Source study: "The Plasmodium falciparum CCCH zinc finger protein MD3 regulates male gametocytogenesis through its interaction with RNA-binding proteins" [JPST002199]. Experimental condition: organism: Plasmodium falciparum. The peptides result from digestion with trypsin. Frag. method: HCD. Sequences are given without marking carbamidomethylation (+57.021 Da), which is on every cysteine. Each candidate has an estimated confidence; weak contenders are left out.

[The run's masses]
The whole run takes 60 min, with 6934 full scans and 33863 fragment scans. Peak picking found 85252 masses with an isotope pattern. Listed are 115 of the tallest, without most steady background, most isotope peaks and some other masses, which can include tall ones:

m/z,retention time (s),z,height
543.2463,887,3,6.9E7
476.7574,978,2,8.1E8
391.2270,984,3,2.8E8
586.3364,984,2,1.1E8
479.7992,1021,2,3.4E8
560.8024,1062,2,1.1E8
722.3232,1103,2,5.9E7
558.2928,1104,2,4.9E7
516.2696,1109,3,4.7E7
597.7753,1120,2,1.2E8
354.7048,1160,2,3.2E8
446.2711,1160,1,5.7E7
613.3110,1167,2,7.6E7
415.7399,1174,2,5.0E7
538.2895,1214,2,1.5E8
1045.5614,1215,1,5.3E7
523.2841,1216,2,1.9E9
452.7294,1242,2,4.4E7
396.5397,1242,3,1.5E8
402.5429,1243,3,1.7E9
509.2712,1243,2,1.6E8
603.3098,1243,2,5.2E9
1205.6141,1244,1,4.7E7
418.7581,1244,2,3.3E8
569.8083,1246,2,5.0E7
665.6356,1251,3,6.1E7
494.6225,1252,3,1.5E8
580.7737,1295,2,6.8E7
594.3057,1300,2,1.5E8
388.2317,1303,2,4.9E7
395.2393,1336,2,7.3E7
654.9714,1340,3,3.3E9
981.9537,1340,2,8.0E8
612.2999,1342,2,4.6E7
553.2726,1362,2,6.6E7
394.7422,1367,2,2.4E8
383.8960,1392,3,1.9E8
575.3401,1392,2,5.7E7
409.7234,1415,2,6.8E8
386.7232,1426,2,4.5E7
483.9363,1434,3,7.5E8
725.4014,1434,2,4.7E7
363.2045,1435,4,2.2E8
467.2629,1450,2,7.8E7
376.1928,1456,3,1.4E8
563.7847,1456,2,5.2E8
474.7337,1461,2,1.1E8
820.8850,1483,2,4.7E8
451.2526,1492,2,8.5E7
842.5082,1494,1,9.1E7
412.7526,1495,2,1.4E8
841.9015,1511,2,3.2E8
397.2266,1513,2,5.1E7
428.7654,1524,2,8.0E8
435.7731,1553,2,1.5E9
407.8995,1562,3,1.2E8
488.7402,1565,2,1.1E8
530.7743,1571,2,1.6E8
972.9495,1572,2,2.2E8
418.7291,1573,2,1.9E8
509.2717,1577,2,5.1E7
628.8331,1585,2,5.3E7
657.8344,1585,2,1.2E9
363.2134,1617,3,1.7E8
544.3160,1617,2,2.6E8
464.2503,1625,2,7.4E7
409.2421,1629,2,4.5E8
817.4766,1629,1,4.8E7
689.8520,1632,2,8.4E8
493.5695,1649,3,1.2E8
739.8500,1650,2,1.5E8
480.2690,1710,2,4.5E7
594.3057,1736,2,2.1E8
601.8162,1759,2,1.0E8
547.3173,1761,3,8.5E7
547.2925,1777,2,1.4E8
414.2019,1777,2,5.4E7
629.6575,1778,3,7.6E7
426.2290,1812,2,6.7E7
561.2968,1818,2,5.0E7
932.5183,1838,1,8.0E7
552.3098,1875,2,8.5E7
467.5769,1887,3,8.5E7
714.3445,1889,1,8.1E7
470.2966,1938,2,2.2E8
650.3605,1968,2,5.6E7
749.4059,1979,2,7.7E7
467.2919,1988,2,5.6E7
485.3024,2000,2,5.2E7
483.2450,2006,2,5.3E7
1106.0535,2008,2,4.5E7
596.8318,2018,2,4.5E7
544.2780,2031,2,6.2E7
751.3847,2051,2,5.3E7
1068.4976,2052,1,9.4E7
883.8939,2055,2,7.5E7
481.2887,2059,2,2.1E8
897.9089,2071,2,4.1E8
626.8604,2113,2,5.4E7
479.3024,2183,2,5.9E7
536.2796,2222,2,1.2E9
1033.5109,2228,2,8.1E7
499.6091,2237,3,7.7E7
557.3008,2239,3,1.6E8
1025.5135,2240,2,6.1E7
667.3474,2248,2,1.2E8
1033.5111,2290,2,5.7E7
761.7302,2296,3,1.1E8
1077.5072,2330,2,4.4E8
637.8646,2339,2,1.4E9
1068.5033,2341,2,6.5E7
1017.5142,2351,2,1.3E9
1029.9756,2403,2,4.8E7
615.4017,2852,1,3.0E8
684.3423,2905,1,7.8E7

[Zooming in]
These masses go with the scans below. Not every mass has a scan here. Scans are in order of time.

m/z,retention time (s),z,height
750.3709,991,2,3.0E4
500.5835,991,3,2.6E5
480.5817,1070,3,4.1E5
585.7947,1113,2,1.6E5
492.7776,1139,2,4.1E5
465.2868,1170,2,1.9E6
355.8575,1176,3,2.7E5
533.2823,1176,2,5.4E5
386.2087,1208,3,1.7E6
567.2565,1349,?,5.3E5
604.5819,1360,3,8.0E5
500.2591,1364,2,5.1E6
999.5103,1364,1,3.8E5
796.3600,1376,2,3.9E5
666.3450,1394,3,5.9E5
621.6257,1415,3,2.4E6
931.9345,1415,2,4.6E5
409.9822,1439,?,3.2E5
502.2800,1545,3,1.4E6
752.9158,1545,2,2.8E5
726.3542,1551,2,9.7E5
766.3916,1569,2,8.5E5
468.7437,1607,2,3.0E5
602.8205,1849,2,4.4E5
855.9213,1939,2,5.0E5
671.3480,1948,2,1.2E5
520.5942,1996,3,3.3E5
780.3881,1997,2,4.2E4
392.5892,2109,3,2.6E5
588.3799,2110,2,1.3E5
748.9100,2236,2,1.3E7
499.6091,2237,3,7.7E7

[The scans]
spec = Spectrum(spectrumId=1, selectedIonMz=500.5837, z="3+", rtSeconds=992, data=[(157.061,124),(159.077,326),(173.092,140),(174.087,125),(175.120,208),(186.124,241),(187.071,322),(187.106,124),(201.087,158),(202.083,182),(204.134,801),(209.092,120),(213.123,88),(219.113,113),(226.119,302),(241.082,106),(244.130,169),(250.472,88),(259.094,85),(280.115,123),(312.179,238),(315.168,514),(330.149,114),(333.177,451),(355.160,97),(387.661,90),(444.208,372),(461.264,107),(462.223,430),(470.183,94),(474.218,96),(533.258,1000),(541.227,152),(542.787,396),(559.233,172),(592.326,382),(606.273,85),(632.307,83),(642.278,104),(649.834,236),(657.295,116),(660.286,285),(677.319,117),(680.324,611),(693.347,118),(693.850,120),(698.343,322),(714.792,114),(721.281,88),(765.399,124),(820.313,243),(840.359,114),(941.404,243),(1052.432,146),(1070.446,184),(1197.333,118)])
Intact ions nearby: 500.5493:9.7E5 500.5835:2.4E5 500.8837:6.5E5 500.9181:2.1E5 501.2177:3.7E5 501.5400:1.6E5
Best hit: NSDVYRPINEHR (99%)
Fragment annotation:
175.120 y1+
312.179 y2+
765.399 y6+
542.787 y8++
592.326 y9++
649.834 y10++
693.347 y11++
202.083 b2+
174.087 a2+
693.850 y11++ 13C
Further peaks fit a co-eluting peptide: ADDKETCFAEEGK [z=3] - b2+ 187.071, y2+ 204.134, y3+ 333.177, y4+ 462.223, y5+ 533.258, b6+ 660.286, y6+ 680.324, b7+ 820.313, y7+ 840.359, y8+ 941.404, y9+ 1070.446

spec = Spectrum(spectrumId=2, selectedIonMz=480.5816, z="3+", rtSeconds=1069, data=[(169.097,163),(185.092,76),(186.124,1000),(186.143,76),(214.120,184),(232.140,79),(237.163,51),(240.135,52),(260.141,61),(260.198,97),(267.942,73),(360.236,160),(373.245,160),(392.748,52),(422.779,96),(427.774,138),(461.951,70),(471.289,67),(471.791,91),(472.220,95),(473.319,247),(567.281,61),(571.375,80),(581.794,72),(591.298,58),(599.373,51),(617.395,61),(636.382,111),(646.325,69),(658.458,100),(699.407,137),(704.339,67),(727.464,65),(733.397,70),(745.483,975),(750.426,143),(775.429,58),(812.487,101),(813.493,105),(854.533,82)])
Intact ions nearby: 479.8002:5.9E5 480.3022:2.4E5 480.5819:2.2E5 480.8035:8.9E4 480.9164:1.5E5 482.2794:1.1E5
Best hit: MKETAENYLGRK (90%)
Fragment annotation:
360.236 y3+
473.319 y4+
237.163 y4++
636.382 y5+
750.426 y6+
260.141 b2+
733.397 y6-NH3+
581.794 y10-H2O++
472.220 b4-H2O+

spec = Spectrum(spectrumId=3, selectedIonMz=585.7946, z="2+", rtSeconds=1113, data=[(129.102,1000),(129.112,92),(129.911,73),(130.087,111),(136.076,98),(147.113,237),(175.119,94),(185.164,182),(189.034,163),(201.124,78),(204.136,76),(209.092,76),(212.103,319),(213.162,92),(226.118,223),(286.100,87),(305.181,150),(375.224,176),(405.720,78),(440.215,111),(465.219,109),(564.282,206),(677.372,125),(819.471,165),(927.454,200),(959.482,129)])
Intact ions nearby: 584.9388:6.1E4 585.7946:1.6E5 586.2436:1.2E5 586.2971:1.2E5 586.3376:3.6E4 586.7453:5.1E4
Best hit: DKSYIVCTGK (99%)
Fragment annotation:
147.113 y1+
204.136 y2+
305.181 y3+
465.219 y4+
564.282 y5+
677.372 y6+
927.454 y8+
129.102 y1-H2O+
130.087 y1-NH3+
226.118 b2-H2O+
136.076 immonium Y

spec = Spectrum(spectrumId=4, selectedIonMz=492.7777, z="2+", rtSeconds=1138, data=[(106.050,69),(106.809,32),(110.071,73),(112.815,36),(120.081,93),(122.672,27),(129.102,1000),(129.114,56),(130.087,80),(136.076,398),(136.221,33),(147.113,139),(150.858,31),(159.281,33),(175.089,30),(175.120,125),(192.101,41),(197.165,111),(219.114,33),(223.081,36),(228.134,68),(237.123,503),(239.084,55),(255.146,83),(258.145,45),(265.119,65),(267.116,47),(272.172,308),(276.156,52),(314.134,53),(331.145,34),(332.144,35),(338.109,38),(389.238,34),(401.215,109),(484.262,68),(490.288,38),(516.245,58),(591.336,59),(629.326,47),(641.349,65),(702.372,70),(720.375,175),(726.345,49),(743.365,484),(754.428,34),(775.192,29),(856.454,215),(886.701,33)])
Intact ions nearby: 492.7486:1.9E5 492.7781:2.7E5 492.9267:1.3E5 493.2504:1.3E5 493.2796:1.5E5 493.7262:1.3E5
Best hit: KINLDEPR (99%)
Fragment annotation:
175.120 y1+
272.172 y2+
401.215 y3+
516.245 y4+
629.326 y5+
743.365 y6+
856.454 y7+
255.146 y2-NH3+
726.345 y6-NH3+
484.262 precursor-NH3++
129.114 immonium R
Further peaks fit a co-eluting peptide: TYETTLEK [z=2] - y1+ 147.113, b2+ 265.119, y2+ 276.156, y3+ 389.238, y4+ 490.288, y5+ 591.336, y6+ 720.375

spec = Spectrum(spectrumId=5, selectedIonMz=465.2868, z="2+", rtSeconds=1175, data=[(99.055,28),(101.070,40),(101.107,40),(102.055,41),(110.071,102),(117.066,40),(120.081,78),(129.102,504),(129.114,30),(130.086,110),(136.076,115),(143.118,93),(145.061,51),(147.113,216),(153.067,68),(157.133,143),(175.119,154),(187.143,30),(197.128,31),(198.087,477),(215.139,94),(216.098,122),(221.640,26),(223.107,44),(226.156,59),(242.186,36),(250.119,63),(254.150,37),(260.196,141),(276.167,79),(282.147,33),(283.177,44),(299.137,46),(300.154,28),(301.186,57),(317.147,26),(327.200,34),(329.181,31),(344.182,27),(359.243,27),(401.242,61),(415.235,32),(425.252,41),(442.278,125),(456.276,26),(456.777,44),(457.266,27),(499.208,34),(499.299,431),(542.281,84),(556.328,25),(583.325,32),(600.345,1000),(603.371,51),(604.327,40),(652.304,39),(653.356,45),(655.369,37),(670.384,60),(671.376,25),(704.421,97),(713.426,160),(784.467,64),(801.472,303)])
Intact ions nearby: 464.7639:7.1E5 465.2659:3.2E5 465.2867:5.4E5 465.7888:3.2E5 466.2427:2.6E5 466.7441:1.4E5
Best hit: KPTTLELK (98%)
Fragment annotation:
147.113 y1+
260.196 y2+
603.371 y5+
704.421 y6+
801.472 y7+
401.242 y7++
226.156 b2+
327.200 b3+
670.384 b6+
129.102 y1-H2O+
130.086 y1-NH3+
242.186 y2-H2O+
653.356 b6-NH3+
101.107 a1+
456.276 precursor-H2O++
456.777 precursor-NH3++
282.147 int. PTT-H2O
300.154 int. PTT
344.182 int. TLE
457.266 int. TLEL
542.281 int. PTTLE
655.369 int. PTTLEL
102.055 immonium E

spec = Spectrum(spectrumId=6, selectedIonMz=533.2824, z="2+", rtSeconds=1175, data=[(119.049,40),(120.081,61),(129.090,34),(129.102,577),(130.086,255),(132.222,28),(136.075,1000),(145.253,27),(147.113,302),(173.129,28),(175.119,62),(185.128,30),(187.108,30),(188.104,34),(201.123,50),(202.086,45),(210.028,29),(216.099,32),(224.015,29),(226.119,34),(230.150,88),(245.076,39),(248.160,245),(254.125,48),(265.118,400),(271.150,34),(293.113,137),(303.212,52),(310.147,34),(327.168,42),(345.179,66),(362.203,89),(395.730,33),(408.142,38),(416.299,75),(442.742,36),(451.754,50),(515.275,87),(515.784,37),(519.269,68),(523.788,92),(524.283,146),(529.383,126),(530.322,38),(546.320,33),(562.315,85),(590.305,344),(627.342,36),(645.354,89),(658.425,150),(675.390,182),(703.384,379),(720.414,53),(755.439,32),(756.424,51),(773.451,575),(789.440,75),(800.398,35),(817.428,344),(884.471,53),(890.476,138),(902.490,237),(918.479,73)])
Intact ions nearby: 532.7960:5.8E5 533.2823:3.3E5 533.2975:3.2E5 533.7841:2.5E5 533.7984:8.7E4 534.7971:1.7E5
Best hit: YEDELIRK (99%)
Fragment annotation:
147.113 y1+
303.212 y2+
416.299 y3+
529.383 y4+
658.425 y5+
773.451 y6+
902.490 y7+
451.754 y7++
293.113 b2+
408.142 b3+
129.102 y1-H2O+
130.086 y1-NH3+
755.439 y6-H2O+
756.424 y6-NH3+
884.471 y7-H2O+
442.742 y7-H2O++
265.118 a2+
524.283 precursor-H2O++
245.076 int. ED
136.075 immonium Y

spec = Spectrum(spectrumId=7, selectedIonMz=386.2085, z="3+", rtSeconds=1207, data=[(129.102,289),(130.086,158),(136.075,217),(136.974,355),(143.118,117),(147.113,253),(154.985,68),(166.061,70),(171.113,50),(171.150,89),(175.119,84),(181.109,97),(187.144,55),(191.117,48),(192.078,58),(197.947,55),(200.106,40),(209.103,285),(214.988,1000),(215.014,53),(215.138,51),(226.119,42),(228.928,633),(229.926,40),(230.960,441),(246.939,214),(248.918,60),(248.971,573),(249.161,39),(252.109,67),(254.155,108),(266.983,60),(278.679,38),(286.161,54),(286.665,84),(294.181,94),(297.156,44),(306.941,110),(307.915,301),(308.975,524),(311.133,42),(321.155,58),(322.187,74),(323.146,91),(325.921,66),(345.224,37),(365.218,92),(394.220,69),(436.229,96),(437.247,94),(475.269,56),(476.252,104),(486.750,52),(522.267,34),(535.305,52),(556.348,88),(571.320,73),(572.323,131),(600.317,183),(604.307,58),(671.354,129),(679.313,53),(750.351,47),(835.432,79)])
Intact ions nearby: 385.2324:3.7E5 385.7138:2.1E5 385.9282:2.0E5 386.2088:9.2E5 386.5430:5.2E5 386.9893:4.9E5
Best hit: IAHNVEQAFK (90%)
Fragment annotation:
147.113 y1+
294.181 y2+
365.218 y3+
835.432 y7+
486.750 y8++
522.267 y9++
322.187 b3+
436.229 b4+
535.305 b5+
129.102 y1-H2O+
130.086 y1-NH3+
475.269 y4-H2O+
476.252 y4-NH3+
604.307 y5-H2O+

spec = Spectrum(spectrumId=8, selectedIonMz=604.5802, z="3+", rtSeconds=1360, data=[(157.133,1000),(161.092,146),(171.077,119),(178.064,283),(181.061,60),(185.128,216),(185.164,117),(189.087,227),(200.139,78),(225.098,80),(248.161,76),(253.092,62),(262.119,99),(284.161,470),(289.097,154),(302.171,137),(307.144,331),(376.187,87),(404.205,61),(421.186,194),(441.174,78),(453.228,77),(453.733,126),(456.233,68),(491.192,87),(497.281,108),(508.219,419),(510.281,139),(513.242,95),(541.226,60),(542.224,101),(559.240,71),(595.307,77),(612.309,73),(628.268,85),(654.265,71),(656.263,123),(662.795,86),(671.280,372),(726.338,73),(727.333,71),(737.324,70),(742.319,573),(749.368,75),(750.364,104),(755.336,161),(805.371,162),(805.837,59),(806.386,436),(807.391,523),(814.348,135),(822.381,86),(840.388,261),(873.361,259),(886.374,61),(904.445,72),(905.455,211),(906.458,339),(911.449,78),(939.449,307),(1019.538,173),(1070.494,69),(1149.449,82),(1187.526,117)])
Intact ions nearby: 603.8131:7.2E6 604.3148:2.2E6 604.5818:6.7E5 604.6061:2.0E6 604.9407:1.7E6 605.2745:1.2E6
Best hit: CQFNIDENYDHNDK (90%)
Fragment annotation:
376.187 y3+
513.242 y4+
628.268 y5+
1149.449 y9+
289.097 b2+
Further peaks fit a co-eluting peptide: ALDTSHTNVMAYSNCK [z=3] - b2+ 185.128, y2+ 307.144, y3+ 421.186, y4+ 508.219, y5+ 671.280, b7+ 726.338, y6+ 742.319, b8+ 840.388, y7+ 873.361, b9+ 939.449, b10+ 1070.494, y10+ 1187.526

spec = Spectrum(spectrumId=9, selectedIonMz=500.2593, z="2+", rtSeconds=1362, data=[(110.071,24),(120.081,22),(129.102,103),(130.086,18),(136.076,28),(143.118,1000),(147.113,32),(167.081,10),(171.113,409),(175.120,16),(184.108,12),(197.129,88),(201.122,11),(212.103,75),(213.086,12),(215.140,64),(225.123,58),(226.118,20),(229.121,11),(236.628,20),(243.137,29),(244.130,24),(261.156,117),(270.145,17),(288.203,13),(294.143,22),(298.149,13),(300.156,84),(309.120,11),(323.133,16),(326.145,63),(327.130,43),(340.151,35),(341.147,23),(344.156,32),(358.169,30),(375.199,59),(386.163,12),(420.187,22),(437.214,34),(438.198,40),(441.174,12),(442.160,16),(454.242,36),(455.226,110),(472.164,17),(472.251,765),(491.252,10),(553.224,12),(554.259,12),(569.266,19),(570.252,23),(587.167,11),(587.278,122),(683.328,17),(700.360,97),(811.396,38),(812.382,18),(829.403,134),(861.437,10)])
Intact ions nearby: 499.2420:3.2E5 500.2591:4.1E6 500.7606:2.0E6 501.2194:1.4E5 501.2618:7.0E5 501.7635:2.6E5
Best hit: GLELDPNNK (99%)
Fragment annotation:
147.113 y1+
261.156 y2+
375.199 y3+
472.251 y4+
236.628 y4++
587.278 y5+
294.143 y5++
700.360 y6+
829.403 y7+
171.113 b2+
300.156 b3+
129.102 y1-H2O+
130.086 y1-NH3+
244.130 y2-NH3+
358.169 y3-NH3+
454.242 y4-H2O+
455.226 y4-NH3+
569.266 y5-H2O+
570.252 y5-NH3+
683.328 y6-NH3+
811.396 y7-H2O+
812.382 y7-NH3+
143.118 a2+
491.252 precursor-H2O++
184.108 int. PN-CO
212.103 int. PN
213.086 int. DP
326.145 int. PNN
327.130 int. DPN
441.174 int. DPNN

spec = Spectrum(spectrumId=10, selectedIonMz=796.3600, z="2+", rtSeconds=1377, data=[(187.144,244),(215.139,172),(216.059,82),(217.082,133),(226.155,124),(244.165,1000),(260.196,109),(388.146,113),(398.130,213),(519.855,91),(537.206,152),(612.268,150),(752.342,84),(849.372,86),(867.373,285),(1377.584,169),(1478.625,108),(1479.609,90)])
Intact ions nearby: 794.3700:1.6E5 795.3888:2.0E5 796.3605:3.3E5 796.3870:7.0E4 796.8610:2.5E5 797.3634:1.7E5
Best hit: ITD(-18.01)DGQIDETYDPK (20%); or ITDD(-18.01)GQIDETYDPK (20%)
Fragment annotation for the leading candidate:
244.165 y2+
752.342 y6+
867.373 y7+
1377.584 y12+
1478.625 y13+
215.139 b2+
612.268 b6+
226.155 y2-H2O+
849.372 y7-H2O+
187.144 a2+
398.130 int. D(-18.01)DGQ

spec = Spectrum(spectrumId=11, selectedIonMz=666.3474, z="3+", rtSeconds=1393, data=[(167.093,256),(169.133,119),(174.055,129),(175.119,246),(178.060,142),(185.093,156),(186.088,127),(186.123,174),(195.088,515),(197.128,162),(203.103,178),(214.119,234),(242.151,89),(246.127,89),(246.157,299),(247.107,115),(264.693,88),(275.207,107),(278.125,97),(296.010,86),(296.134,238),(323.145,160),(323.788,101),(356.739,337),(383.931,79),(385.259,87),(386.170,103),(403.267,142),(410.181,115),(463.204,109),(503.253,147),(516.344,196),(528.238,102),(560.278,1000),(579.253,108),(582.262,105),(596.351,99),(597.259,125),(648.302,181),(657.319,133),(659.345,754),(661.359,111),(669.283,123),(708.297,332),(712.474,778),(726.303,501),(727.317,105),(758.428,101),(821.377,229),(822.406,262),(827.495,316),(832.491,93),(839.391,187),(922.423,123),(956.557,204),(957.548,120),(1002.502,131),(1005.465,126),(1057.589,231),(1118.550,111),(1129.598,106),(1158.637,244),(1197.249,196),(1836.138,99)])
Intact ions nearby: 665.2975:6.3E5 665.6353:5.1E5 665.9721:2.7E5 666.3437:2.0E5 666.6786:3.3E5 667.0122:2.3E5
Best hit: GHTVDSELTTEDPVIQKK (99%)
Fragment annotation:
275.207 y2+
403.267 y3+
516.344 y4+
712.474 y6+
356.739 y6++
827.495 y7+
1057.589 y9+
1158.637 y10+
195.088 b2+
296.134 b3+
597.259 b6+
726.303 b7+
839.391 b8+
278.125 b3-H2O+
579.253 b6-H2O+
708.297 b7-H2O+
821.377 b8-H2O+
922.423 b9-H2O+
167.093 a2+
169.133 int. PV-CO
185.093 int. TT-H2O
197.128 int. PV
203.103 int. TT
242.151 int. IQ

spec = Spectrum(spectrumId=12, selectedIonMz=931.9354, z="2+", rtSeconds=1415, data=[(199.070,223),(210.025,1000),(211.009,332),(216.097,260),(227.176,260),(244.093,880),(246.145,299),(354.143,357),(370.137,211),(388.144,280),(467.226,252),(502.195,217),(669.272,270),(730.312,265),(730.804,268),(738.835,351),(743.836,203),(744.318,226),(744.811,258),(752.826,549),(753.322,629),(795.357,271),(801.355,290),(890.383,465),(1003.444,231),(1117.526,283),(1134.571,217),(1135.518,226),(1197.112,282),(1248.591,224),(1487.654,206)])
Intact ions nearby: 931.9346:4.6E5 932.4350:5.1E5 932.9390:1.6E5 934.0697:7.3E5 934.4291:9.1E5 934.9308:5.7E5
Best hit: NEGSNINGEHVSEHILN (90%)
Fragment annotation:
246.145 y2+
1134.571 y10+
1248.591 y11+
244.093 b2+
388.144 b4+
502.195 b5+
752.826 b14++
1117.526 y10-NH3+
370.137 b4-H2O+
744.318 b14-NH3++
216.097 a2+
354.143 int. SEH
467.226 int. SEHI
753.322 b14++ 13C

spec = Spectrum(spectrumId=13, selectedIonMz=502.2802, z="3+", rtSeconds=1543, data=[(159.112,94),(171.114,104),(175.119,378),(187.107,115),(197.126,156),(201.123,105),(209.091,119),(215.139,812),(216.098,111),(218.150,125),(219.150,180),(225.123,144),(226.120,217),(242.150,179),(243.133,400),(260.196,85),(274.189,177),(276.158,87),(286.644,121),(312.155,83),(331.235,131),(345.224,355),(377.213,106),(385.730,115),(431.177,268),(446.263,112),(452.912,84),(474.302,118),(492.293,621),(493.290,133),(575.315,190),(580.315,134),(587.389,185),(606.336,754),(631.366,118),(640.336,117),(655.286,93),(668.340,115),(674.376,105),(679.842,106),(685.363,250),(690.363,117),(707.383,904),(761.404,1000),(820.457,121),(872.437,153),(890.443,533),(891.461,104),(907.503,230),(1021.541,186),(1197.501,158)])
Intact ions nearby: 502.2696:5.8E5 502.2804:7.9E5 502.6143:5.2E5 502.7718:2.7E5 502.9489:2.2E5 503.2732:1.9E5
Best hit: LQNKNSLTNFAVR (99%)
Fragment annotation:
175.119 y1+
274.189 y2+
345.224 y3+
492.293 y4+
606.336 y5+
707.383 y6+
907.503 y8+
1021.541 y9+
242.150 b2+
685.363 b6+
690.363 y6-NH3+
225.123 b2-NH3+
580.315 b5-H2O+
668.340 b6-NH3+
171.114 int. AV
197.126 int. LT-H2O
201.123 int. SL
215.139 int. LT
216.098 int. TN

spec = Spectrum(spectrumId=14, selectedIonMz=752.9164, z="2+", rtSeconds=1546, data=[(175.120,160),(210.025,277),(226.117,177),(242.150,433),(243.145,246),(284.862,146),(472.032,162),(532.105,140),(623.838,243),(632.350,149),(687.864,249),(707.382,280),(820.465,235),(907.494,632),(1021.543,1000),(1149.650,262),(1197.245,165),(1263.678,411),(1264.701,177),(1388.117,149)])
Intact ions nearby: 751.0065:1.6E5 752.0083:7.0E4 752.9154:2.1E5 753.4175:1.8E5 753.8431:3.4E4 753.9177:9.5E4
The same neutral mass as scan 13, at another charge and at about the same time. The peaks in common include that scan's b2+, y1+, y6+, y8+ and y9+.
Best hit: LQNKNSLTNFAVR (99%)
Fragment annotation:
175.120 y1+
707.382 y6+
820.465 y7+
907.494 y8+
1021.543 y9+
1149.650 y10+
1263.678 y11+
632.350 y11++
242.150 b2+
623.838 y11-NH3++
687.864 y12-NH3++
243.145 int. NK

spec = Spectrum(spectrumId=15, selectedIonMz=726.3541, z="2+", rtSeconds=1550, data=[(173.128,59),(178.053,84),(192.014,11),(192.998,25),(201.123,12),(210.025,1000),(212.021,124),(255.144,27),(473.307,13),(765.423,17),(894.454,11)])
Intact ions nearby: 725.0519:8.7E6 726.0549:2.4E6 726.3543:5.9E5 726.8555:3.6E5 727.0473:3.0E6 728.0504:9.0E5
Best hit: SINNEEYELNVK (90%)
Fragment annotation:
473.307 y4+
765.423 y6+
894.454 y7+
201.123 b2+
173.128 a2+

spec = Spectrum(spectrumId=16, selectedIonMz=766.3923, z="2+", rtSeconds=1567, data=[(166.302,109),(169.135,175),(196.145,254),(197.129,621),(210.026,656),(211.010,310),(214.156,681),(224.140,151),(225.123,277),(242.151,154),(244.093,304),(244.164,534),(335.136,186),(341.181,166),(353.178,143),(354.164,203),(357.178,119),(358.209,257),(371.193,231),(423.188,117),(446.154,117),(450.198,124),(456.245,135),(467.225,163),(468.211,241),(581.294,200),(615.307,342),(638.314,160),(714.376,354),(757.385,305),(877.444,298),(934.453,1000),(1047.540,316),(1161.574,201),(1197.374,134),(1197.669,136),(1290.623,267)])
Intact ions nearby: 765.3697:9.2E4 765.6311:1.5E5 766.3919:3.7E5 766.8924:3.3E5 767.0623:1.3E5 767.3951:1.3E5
Best hit: QLENLGYVEQNPK (99%)
Fragment annotation:
244.164 y2+
358.209 y3+
615.307 y5+
714.376 y6+
877.444 y7+
934.453 y8+
1047.540 y9+
1161.574 y10+
581.294 y10++
1290.623 y11+
242.151 b2+
371.193 b3+
341.181 y3-NH3+
224.140 b2-H2O+
225.123 b2-NH3+
353.178 b3-H2O+
354.164 b3-NH3+
467.225 b4-H2O+
468.211 b4-NH3+
638.314 b6-NH3+
214.156 a2+
757.385 precursor-H2O++
244.093 int. EN

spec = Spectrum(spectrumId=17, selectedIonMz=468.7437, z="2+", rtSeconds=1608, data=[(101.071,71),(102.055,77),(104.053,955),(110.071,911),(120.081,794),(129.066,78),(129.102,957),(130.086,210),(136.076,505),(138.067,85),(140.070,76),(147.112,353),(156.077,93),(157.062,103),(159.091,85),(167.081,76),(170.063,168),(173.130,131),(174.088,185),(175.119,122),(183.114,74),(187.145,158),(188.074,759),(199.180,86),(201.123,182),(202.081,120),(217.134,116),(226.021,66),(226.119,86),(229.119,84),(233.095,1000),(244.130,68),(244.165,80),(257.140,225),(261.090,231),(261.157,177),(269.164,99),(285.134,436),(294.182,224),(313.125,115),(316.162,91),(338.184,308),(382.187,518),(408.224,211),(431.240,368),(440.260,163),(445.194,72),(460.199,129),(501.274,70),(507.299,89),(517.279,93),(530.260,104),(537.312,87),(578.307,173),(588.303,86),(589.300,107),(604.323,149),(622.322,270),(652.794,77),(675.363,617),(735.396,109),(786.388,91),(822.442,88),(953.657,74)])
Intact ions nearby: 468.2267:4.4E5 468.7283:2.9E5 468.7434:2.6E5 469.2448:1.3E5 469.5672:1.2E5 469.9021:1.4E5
Best hit: NSLDVFNK (99%)
Fragment annotation:
147.112 y1+
261.157 y2+
408.224 y3+
507.299 y4+
622.322 y5+
735.396 y6+
822.442 y7+
202.081 b2+
129.102 y1-H2O+
130.086 y1-NH3+
244.130 y2-NH3+
174.088 a2+
120.081 immonium F

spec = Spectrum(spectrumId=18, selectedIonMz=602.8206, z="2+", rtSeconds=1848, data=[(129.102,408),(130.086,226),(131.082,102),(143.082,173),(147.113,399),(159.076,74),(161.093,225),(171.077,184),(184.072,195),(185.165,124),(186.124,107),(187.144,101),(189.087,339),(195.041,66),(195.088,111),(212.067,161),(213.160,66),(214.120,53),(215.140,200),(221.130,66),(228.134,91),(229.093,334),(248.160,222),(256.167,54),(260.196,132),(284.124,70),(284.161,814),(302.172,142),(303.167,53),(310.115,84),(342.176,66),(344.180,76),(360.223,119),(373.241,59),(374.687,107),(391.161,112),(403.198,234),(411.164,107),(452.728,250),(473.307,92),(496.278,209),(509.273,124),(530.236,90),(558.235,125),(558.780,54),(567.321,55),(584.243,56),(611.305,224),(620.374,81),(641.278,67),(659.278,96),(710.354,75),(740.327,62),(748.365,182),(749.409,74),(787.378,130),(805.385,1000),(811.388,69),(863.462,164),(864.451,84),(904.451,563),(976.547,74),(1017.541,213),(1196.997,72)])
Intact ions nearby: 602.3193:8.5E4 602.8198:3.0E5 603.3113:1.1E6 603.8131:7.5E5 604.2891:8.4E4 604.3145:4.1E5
Best hit: NNINEFINVK (99%)
Fragment annotation:
147.113 y1+
360.223 y3+
473.307 y4+
620.374 y5+
749.409 y6+
863.462 y7+
976.547 y8+
229.093 b2+
342.176 b3+
129.102 y1-H2O+
130.086 y1-NH3+
212.067 b2-NH3+
Further peaks fit a co-eluting peptide: STLVGHDTFTK [z=2] - b2+ 189.087, y2+ 248.160, b3+ 302.172, y4+ 496.278, y5+ 611.305, y6+ 748.365, y7+ 805.385, b8+ 811.388, y8+ 904.451

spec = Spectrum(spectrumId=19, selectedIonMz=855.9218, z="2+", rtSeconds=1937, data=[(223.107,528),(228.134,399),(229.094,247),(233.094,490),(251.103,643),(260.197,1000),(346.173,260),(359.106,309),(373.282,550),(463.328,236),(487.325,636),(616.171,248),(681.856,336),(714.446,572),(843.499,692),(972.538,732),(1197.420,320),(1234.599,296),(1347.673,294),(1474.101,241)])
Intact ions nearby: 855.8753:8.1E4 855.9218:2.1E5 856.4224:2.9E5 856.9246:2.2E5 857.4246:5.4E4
Best hit: YSLNNM(+15.99)EENINILK (99%)
Fragment annotation:
260.197 y2+
373.282 y3+
487.325 y4+
714.446 y6+
843.499 y7+
972.538 y8+
1347.673 y11+
251.103 b2+
233.094 b2-H2O+
346.173 b3-H2O+
223.107 a2+
228.134 int. LN
229.094 int. NN

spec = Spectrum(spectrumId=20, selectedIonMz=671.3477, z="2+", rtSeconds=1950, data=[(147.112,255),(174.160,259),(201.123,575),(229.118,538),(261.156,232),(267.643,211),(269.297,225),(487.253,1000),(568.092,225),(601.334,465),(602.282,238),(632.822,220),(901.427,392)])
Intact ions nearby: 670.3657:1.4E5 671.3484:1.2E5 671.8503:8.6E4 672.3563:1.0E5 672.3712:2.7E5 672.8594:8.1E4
Best hit: EVVLDLADPENK (99%)
Fragment annotation:
147.112 y1+
261.156 y2+
487.253 y4+
602.282 y5+
901.427 y8+
229.118 b2+
201.123 a2+

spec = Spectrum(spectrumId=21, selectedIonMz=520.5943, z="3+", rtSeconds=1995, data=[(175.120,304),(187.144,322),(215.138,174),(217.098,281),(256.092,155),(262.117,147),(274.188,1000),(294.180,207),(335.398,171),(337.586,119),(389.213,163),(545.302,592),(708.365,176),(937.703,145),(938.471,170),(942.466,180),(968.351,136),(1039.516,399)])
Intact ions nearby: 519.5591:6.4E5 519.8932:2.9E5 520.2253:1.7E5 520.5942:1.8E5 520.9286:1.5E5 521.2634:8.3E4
Best hit: FNMKPFSYGVDVR (99%)
Fragment annotation:
175.120 y1+
274.188 y2+
389.213 y3+
545.302 y5+
708.365 y6+
942.466 y8+
1039.516 y9+
262.117 b2+

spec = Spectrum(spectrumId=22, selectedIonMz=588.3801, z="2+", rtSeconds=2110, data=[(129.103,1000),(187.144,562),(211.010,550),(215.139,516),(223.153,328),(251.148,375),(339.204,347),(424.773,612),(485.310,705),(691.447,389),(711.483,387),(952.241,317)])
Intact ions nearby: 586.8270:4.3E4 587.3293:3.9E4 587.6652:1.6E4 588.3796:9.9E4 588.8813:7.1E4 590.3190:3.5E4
Best hit: TIIHILPQLK (90%)
Fragment annotation:
485.310 y4+
711.483 y6+
424.773 y7++
215.139 b2+
691.447 b6+
129.103 y1-H2O+
187.144 a2+
339.204 int. LPQ

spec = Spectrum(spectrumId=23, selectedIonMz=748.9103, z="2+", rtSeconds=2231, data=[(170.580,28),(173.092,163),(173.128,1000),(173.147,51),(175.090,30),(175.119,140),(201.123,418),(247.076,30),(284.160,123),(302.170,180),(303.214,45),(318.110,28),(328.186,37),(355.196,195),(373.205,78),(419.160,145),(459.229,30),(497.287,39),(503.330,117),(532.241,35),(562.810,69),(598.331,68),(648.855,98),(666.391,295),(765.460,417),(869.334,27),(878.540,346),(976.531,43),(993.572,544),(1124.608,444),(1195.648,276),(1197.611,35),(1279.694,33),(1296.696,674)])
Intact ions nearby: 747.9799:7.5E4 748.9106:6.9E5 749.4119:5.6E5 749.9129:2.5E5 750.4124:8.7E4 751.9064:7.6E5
Best hit: TVTAMDIVYSLKR (99%)
Fragment annotation:
175.119 y1+
303.214 y2+
503.330 y4+
666.391 y5+
765.460 y6+
878.540 y7+
993.572 y8+
497.287 y8++
1124.608 y9+
562.810 y9++
1195.648 y10+
598.331 y10++
1296.696 y11+
648.855 y11++
201.123 b2+
302.170 b3+
373.205 b4+
284.160 b3-H2O+
355.196 b4-H2O+
173.128 a2+
173.092 int. TA
247.076 int. MD
318.110 int. AMD
328.186 int. DIV
419.160 int. TAMD
459.229 int. MDIV

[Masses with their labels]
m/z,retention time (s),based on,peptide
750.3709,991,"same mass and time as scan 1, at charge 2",NSDVYRPINEHR
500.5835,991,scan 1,NSDVYRPINEHR
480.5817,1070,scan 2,MKETAENYLGRK
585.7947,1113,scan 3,DKSYIVCTGK
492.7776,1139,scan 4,KINLDEPR
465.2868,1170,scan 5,KPTTLELK
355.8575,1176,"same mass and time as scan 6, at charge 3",YEDELIRK
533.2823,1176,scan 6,YEDELIRK
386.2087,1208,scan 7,IAHNVEQAFK
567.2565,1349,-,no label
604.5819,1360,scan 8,CQFNIDENYDHNDK
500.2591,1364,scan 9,GLELDPNNK
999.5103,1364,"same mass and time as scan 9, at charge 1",GLELDPNNK
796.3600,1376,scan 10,ITD(-18.01)DGQIDETYDPK (only a guess)
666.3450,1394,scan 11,GHTVDSELTTEDPVIQKK
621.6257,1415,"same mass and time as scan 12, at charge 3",NEGSNINGEHVSEHILN
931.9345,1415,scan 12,NEGSNINGEHVSEHILN
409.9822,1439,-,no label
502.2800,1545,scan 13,LQNKNSLTNFAVR
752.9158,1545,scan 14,LQNKNSLTNFAVR
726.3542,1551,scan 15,SINNEEYELNVK
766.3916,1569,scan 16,QLENLGYVEQNPK
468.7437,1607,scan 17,NSLDVFNK
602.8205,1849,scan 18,NNINEFINVK
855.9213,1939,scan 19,YSLNNM(+15.99)EENINILK
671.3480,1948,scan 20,EVVLDLADPENK
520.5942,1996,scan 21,FNMKPFSYGVDVR
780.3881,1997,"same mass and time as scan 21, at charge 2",FNMKPFSYGVDVR
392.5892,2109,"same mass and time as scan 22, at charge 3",TIIHILPQLK
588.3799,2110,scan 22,TIIHILPQLK
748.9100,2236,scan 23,TVTAMDIVYSLKR
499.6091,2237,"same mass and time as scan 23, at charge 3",TVTAMDIVYSLKR